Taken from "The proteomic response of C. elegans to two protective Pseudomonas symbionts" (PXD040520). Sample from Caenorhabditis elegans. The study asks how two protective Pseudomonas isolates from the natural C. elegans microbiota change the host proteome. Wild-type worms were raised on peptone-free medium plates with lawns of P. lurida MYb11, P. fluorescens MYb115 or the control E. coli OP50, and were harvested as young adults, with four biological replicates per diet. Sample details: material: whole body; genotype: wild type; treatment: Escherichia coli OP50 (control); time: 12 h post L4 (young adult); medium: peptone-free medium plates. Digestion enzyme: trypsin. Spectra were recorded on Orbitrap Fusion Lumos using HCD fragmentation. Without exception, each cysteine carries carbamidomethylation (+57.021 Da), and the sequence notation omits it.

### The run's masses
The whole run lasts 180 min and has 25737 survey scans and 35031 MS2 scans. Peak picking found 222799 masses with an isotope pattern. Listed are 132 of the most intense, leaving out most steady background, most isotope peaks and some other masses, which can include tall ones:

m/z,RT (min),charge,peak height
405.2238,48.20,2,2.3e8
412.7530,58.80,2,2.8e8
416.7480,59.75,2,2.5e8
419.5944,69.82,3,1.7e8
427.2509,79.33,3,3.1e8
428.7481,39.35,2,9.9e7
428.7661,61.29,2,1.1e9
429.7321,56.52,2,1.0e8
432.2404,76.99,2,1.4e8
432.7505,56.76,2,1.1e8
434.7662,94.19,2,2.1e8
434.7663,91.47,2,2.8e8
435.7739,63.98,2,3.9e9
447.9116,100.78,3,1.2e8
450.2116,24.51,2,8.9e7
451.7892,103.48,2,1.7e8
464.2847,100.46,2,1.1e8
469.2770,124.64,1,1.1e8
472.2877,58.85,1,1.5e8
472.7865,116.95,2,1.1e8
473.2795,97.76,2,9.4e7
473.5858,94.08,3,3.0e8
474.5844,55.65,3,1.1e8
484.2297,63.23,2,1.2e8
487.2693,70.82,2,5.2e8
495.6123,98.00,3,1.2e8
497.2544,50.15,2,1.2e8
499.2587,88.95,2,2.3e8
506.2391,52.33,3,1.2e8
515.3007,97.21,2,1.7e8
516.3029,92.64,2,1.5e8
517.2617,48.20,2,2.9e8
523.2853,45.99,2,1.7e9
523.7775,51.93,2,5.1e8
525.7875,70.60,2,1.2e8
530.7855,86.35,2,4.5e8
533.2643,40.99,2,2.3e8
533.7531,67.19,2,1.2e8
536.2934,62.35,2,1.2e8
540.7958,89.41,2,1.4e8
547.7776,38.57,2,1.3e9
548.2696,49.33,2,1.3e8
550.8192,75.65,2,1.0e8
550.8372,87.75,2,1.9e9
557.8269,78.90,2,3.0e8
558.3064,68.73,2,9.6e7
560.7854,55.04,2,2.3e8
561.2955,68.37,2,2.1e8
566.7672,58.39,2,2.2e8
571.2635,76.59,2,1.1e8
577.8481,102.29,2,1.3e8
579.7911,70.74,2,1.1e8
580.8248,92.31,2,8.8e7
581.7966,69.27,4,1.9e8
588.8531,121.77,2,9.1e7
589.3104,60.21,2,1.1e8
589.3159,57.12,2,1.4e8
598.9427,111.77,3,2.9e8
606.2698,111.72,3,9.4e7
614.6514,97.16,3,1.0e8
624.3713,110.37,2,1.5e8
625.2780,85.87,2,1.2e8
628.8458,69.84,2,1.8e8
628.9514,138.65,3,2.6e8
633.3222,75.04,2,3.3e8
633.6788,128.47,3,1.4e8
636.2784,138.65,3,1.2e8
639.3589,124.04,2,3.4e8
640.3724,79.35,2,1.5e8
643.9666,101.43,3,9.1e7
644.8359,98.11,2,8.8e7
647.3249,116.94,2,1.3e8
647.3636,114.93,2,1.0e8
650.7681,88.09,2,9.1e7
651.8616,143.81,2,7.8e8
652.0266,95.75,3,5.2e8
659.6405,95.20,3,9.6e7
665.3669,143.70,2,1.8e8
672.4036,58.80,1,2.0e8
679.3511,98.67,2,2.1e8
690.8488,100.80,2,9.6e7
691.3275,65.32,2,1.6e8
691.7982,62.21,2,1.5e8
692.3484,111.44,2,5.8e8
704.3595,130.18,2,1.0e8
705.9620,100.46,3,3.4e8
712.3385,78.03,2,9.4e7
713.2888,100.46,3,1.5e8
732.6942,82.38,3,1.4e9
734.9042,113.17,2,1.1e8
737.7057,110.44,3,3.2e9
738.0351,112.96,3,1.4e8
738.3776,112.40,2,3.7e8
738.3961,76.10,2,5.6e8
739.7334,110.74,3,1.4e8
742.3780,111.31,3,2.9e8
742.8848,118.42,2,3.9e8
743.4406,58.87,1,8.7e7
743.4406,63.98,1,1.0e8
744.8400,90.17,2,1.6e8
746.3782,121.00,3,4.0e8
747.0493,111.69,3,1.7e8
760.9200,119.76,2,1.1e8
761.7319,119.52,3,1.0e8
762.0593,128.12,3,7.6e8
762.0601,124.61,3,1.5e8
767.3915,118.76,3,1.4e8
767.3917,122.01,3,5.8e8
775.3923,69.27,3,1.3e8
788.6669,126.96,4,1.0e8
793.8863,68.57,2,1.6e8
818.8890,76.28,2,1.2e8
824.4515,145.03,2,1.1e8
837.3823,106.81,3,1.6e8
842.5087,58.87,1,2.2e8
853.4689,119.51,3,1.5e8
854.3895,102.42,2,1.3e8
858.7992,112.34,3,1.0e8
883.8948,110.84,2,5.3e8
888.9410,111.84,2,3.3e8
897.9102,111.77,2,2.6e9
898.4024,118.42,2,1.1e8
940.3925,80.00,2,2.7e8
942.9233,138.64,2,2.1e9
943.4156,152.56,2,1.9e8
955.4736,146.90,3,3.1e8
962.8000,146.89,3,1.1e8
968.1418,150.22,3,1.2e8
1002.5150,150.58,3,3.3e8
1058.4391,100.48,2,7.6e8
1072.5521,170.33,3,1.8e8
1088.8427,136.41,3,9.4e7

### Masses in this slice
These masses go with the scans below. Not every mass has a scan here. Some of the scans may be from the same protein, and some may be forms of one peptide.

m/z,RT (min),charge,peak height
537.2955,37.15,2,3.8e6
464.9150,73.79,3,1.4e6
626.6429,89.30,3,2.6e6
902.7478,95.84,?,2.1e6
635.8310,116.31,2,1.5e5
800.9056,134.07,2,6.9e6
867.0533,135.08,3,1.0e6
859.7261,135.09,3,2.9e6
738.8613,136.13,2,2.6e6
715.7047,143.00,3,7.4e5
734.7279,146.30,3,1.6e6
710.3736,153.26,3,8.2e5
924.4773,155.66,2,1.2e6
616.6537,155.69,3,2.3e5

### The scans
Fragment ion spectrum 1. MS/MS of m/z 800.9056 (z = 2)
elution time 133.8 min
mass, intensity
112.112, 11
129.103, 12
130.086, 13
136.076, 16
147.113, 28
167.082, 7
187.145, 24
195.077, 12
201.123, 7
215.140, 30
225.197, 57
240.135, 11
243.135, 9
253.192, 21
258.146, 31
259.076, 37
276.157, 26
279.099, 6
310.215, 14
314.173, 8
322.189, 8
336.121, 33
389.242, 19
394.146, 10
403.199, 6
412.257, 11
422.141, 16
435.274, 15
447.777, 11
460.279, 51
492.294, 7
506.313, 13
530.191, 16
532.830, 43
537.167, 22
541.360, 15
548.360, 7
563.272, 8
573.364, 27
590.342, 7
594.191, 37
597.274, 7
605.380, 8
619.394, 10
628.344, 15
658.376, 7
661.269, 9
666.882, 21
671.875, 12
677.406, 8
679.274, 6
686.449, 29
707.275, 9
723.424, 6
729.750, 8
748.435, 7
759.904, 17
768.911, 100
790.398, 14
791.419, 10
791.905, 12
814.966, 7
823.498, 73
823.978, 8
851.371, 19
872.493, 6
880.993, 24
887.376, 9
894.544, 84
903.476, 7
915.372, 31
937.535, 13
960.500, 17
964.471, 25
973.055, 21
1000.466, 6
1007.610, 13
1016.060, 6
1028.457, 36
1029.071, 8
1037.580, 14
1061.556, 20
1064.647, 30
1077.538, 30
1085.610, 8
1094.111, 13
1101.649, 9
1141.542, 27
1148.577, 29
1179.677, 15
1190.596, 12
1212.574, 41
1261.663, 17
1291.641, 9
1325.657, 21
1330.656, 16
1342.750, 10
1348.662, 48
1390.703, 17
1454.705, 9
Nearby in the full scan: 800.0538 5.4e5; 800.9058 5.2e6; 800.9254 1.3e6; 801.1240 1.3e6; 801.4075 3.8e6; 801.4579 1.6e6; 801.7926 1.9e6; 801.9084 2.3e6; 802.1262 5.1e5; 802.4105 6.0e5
Putative IDs:
  [Gln->pyro-Glu]-QM[Oxidation]YDGIAHLIALEK	0.99
Fragment assignments:
y1 147.113
y2 276.157
y3 389.242
y4 460.279
y5 573.364
y6 686.449
y7++ 412.257
y8 894.544
y8++ 447.777
y10 1064.647
y10++ 532.830
y11 1179.677
y11++ 590.342
y12 1342.750
y12++ 671.875
b2 259.076
b3 422.141
b4 537.167
b5 594.191
b6 707.275
b8 915.372
b9 1028.457
b10 1141.542
b11 1212.574
b12 1325.657
b13 1454.705
y1-H2O 129.103
y1-NH3 130.086
y2-H2O 258.146
b2-CH4SO 195.077
b5-CH4SO 530.191
b8-CH4SO 851.371
b10-CH4SO 1077.538
b11-CH4SO 1148.577
b12-CH4SO 1261.663
b13-CH4SO 1390.703
a3 394.146
a6 679.274
a8 887.376
a9 1000.466
prec-CH4SO++ 768.911
prec-H2O++ 791.905
LE-CO internal 215.140
LE internal 243.135
YD internal 279.099
ALE internal 314.173
IAH internal 322.189
YDG internal 336.121
IAHL internal 435.274
Imm-Y 136.076

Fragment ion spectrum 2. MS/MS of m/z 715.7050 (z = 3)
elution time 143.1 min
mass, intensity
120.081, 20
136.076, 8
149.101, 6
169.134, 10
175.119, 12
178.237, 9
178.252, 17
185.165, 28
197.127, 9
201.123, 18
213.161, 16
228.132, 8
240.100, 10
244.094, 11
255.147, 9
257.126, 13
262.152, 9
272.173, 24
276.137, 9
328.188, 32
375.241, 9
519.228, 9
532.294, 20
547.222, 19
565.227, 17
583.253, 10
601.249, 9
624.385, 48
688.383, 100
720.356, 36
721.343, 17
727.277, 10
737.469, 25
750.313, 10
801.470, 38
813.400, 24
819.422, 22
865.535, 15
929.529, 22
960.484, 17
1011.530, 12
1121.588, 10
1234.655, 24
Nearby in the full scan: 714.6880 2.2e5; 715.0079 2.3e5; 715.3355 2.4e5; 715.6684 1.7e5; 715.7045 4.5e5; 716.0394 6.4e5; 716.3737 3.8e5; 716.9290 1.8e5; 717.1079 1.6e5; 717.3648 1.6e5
Putative IDs:
  LVDIENEFQQQLGVM[Oxidation]IPR	0.99
Fragment assignments:
y1 175.119
y2 272.173
y4 532.294
y6 688.383
y7 801.470
y8 929.529
b2 213.161
b3 328.188
b7 813.400
y2-NH3 255.147
y6-CH4SO 624.385
y7-CH4SO 737.469
y8-CH4SO 865.535
a2 185.165
EN internal 244.094
QQ internal 257.126
FQ internal 276.137
Imm-F 120.081

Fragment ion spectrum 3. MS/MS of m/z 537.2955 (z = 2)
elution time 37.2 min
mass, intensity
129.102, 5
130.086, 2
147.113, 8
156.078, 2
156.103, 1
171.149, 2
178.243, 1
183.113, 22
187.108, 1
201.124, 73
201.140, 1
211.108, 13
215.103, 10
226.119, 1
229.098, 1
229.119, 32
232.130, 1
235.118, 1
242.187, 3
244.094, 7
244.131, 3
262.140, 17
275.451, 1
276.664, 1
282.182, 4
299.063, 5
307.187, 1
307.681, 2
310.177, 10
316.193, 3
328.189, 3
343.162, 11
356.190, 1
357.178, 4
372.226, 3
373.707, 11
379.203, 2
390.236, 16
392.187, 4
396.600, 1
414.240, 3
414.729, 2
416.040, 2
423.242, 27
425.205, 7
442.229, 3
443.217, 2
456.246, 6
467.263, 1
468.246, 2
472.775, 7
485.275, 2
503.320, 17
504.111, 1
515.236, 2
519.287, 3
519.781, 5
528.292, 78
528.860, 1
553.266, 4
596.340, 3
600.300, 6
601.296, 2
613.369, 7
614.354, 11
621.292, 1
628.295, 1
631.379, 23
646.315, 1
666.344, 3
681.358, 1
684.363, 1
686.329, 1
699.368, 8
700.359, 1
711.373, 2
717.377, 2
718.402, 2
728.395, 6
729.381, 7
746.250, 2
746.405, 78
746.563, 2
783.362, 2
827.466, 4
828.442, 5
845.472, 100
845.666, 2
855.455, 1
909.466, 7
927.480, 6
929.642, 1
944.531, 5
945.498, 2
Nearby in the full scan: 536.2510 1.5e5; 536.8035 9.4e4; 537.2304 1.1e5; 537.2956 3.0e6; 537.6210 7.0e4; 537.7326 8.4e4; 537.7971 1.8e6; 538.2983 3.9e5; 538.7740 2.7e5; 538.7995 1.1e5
Putative IDs:
  EVVDQLKDK	0.99
Fragment assignments:
y1 147.113
y2 262.140
y3 390.236
y4 503.320
y5 631.379
y5++ 316.193
y6 746.405
y6++ 373.707
y7 845.472
y7++ 423.242
y8++ 472.775
b2 229.119
b3 328.189
b4 443.217
b6 684.363
b8 927.480
y1-H2O 129.102
y1-NH3 130.086
y2-H2O 244.131
y3-H2O 372.226
y5-H2O 613.369
y5-NH3 614.354
y5-H2O++ 307.187
y5-NH3++ 307.681
y6-H2O 728.395
y6-NH3 729.381
y7-H2O 827.466
y7-NH3 828.442
y7-H2O++ 414.240
y7-NH3++ 414.729
b2-H2O 211.108
b3-H2O 310.177
b4-H2O 425.205
b5-H2O 553.266
b6-H2O 666.344
b8-H2O 909.466
a2 201.124
prec-H2O++ 528.292
VD-CO internal 187.108
VD internal 215.103
LK internal 242.187
DQ internal 244.094
VDQ internal 343.162
DQL internal 357.178
VVDQ internal 442.229
VDQL internal 456.246
DQLK internal 485.275

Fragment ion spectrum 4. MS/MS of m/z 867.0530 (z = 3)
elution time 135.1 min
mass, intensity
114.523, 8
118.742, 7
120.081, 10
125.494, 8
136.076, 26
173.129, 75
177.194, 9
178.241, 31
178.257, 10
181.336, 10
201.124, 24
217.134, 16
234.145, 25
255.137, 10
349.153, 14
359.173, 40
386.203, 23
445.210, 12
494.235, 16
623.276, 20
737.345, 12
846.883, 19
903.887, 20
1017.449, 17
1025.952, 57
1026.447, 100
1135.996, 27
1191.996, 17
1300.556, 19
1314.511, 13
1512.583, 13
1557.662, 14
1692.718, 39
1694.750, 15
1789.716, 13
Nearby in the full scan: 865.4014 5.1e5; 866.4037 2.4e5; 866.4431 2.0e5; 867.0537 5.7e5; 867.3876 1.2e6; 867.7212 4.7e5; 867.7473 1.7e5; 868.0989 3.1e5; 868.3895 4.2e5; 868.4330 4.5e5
Putative IDs: no reliable match

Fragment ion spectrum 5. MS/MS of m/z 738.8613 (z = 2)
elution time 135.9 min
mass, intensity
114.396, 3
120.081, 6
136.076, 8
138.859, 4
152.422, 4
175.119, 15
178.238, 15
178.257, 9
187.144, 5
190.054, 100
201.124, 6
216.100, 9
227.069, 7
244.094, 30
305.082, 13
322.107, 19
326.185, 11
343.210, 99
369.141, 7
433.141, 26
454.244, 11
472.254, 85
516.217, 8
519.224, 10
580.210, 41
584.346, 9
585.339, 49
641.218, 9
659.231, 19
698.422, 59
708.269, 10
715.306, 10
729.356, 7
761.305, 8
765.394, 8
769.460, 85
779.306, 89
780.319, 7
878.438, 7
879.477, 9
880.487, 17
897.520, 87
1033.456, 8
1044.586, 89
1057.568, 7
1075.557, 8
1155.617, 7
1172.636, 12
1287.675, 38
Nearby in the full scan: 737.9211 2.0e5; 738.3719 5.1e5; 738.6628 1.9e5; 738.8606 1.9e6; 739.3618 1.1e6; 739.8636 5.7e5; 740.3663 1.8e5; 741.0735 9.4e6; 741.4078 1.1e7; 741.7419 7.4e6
Putative IDs:
  [Acetyl]-M[Oxidation]DQFQALIEPAR	0.99
Fragment assignments:
y1 175.119
y3 343.210
y4 472.254
y5 585.339
y6 698.422
y7 769.460
y8 897.520
y9 1044.586
y11 1287.675
b1 190.054
b2 305.082
b3 433.141
b4 580.210
b5 708.269
b6 779.306
y3-NH3 326.185
y4-H2O 454.244
y8-NH3 880.487
y10-NH3 1155.617
b3-CH4SO 369.141
b6-CH4SO 715.306
DQ-CO internal 216.100
DQ internal 244.094
DQFQ internal 519.224
Imm-F 120.081

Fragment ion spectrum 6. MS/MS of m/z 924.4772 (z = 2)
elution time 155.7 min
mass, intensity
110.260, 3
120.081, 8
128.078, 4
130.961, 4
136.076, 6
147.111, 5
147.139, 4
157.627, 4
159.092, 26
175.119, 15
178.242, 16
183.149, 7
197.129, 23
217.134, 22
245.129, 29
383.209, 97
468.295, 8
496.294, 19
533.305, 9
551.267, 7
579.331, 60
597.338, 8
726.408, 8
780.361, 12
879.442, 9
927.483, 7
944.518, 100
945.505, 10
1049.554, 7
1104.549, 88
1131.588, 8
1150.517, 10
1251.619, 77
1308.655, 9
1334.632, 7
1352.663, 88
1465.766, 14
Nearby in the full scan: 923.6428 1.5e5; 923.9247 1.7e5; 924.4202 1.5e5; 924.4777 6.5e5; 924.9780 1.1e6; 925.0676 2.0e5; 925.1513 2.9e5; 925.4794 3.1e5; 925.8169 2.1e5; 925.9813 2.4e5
Putative IDs:
  [Delta:H(2)C(2)]-LGWLTFCPSNLGTTVR	0.85
Fragment assignments:
y1 175.119
y5 533.305
y9 944.518
y10 1104.549
y11 1251.619
y12 1352.663
y13 1465.766
b2 197.129
b3 383.209
b4 496.294
b5 597.338
y9-NH3 927.483
b5-H2O 579.331
b6-H2O 726.408
a4 468.295
Imm-F 120.081
Imm-W 159.092

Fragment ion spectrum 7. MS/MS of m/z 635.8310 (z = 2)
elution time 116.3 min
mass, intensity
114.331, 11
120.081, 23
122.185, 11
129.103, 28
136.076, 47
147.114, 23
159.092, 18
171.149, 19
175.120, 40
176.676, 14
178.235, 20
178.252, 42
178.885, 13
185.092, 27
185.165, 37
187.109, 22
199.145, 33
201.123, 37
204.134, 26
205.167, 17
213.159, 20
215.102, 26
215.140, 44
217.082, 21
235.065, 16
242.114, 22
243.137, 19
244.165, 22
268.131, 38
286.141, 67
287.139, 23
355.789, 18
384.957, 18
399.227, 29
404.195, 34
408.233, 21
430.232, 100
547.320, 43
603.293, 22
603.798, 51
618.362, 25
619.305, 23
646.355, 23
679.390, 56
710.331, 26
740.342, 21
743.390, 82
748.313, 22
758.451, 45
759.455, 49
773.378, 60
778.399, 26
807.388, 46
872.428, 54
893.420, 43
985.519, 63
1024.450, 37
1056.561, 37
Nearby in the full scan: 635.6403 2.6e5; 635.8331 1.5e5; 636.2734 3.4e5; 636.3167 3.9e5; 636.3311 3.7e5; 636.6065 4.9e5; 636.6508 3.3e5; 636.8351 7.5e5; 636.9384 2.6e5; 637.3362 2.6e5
Putative IDs:
  [Delta:H(2)C(2)]-TSALVDLDPEGK	0.75
Fragment assignments:
y1 147.114
y2 204.134
y4 430.232
y7 773.378
y8 872.428
y9 985.519
y10 1056.561
b2 215.102
b3 286.141
b4 399.227
y1-H2O 129.103
b3-H2O 268.131
a2 187.109

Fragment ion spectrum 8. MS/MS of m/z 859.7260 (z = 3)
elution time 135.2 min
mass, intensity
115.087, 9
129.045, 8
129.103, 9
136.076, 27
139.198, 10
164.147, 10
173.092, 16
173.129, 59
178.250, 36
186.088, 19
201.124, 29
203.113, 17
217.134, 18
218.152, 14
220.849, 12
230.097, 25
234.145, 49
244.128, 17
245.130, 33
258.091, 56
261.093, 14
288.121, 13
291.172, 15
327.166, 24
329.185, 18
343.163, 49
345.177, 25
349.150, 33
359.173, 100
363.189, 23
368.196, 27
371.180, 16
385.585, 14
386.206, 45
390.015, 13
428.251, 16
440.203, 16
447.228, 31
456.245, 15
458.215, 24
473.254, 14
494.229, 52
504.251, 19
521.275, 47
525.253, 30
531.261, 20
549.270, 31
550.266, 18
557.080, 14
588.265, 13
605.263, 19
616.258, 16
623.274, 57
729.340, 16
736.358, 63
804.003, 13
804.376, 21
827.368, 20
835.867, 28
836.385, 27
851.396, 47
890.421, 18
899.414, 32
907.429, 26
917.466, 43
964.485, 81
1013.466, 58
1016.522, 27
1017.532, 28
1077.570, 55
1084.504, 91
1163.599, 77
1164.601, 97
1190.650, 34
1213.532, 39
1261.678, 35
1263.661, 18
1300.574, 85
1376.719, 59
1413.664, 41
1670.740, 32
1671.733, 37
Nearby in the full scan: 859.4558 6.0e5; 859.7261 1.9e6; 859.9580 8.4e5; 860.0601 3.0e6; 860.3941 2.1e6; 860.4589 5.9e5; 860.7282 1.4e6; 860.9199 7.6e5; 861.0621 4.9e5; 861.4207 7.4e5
Putative IDs:
  SLQGYPFNPCLSEANYLEMESK	0.99
Fragment assignments:
y2 234.145
y3 363.189
y4 494.229
y5 623.274
y6 736.358
y7 899.414
y8 1013.466
y9 1084.504
y10 1213.532
y11 1300.574
y12 1413.664
y14 1670.740
y14++ 835.867
b2 201.124
b3 329.185
b4 386.206
b5 549.270
b8 907.429
y1-H2O 129.103
y3-H2O 345.177
y3-H2O++ 173.092
y5-H2O 605.263
y14-NH3++ 827.368
b4-H2O 368.196
b5-H2O 531.261
b8-NH3 890.421
a2 173.129
a5 521.275
SEA internal 288.121
QGY internal 349.150
PFN internal 359.173
PFNPC internal 616.258
PFNPCL internal 729.340
Imm-Y 136.076
y14 isotope 1671.733

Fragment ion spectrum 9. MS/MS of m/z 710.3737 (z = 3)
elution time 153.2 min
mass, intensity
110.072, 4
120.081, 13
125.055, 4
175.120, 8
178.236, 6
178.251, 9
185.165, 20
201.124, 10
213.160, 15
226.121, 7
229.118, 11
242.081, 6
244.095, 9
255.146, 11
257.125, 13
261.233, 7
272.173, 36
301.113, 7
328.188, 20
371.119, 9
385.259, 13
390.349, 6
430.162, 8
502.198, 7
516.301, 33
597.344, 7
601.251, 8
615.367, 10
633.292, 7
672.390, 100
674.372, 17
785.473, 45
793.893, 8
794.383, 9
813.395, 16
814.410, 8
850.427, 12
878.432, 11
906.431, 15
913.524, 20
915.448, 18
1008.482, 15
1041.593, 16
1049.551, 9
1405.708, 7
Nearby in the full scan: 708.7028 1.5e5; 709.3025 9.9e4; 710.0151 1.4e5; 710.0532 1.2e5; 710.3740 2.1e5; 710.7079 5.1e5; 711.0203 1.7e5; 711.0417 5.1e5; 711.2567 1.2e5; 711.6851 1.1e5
Against scan 2, this peptide measures about 15.99 Da lighter. The peaks in common include that scan's b2, b3, b7, y1 and y2. Shifted by that mass: that scan's y4 to 516.301, y6 to 672.390, y7 to 785.473, y8 to 913.524.
Putative IDs:
  LVDIENEFQQQLGVMIPR	0.99
Fragment assignments:
y1 175.120
y2 272.173
y3 385.259
y4 516.301
y5 615.367
y6 672.390
y7 785.473
y8 913.524
y9 1041.593
b2 213.160
b3 328.188
b7 813.395
y2-NH3 255.146
a2 185.165
DI-CO internal 201.124
DI internal 229.118
EN internal 244.095
QQ internal 257.125
Imm-F 120.081

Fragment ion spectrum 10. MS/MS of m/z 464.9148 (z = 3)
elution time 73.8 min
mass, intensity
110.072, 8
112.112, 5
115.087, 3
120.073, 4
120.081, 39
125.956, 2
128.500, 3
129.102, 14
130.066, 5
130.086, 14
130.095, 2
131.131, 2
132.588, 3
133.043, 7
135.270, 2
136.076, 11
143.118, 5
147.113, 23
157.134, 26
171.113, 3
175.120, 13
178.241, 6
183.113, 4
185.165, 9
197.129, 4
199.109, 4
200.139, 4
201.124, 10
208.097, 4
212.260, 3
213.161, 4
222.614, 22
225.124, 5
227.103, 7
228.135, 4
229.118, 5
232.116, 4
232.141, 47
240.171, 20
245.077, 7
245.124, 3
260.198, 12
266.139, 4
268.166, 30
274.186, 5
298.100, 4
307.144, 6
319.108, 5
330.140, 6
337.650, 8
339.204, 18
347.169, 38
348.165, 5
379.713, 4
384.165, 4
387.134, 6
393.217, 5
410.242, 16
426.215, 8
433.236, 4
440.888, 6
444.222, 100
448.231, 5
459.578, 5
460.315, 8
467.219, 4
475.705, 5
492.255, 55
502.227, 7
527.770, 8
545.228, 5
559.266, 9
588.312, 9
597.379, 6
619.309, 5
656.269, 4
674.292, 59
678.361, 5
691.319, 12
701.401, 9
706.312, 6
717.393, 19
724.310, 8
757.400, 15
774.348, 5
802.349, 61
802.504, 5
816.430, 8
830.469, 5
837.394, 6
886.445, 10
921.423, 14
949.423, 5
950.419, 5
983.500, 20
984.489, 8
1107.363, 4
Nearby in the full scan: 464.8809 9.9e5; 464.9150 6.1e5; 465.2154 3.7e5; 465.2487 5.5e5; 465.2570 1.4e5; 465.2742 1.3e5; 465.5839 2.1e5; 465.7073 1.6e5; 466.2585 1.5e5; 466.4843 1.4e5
Putative IDs:
  [Delta:H(2)C(2)]-LQAAPECHSLLK	0.85
Fragment assignments:
y1 147.113
y2 260.198
y4 460.315
y5 597.379
y6 757.400
y7 886.445
y8 983.500
y8++ 492.255
y9++ 527.770
b2 268.166
b3 339.204
b4 410.242
b8++ 467.219
y1-H2O 129.102
y1-NH3 130.086
b4-NH3 393.217
b6-NH3 619.309
b9-NH3++ 502.227
a1 112.112
a2 240.171
PEC internal 387.134
PECHSL internal 724.310
Imm-H 110.072
Imm-C(cam) 133.043

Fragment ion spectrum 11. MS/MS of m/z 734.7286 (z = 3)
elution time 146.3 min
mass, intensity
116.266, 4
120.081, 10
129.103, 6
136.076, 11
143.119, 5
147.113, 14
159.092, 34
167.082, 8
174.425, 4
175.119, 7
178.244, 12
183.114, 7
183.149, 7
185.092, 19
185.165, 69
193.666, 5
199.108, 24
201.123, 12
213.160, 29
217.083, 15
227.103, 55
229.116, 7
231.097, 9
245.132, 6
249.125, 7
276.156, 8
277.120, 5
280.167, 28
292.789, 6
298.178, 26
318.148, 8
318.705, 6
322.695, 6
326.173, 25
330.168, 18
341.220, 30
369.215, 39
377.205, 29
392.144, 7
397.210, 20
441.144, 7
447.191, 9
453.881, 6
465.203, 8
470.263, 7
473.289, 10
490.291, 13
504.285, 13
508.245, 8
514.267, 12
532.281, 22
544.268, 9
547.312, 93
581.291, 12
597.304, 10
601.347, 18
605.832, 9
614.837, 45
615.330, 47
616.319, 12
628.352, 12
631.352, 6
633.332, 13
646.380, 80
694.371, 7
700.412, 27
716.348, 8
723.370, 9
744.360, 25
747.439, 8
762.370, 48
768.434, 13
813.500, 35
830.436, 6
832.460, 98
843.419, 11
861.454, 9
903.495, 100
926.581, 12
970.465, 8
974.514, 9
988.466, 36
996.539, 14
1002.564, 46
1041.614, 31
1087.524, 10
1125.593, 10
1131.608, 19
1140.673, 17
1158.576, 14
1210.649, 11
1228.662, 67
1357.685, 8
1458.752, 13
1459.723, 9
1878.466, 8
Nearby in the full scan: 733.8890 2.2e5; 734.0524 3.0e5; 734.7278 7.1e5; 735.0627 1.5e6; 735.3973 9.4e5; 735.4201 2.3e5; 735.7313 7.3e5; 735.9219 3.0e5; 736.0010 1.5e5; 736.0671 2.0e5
Putative IDs: not identified

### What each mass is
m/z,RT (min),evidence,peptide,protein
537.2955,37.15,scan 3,EVVDQLKDK,F46H5.3
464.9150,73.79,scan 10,[Delta:H(2)C(2)]-LQAAPECHSLLK,F46H5.3
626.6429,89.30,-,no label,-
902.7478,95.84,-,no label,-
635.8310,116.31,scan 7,[Delta:H(2)C(2)]-TSALVDLDPEGK (uncertain),"F46H5.3, if the peptide is right"
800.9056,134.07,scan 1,[Gln->pyro-Glu]-QM[Oxidation]YDGIAHLIALEK,F46H5.3
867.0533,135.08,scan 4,no label,-
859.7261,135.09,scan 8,SLQGYPFNPCLSEANYLEMESK,F46H5.3
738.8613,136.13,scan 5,[Acetyl]-M[Oxidation]DQFQALIEPAR,sec-61.G
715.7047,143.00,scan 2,LVDIENEFQQQLGVM[Oxidation]IPR,atln-1
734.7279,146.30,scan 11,no label,-
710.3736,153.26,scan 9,LVDIENEFQQQLGVMIPR,atln-1
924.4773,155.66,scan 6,[Delta:H(2)C(2)]-LGWLTFCPSNLGTTVR,F46H5.3
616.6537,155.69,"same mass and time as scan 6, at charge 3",[Delta:H(2)C(2)]-LGWLTFCPSNLGTTVR,F46H5.3

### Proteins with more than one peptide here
- Scans 1, 3, 6, 8 and 10: 5 peptides of Probable arginine kinase F46H5.3 (F46H5.3, Q10454). These scans cover residues 55-66, 72-80, 170-191, 306-321 and 381-394 of its 396 residues. Scan 7 may belong here too.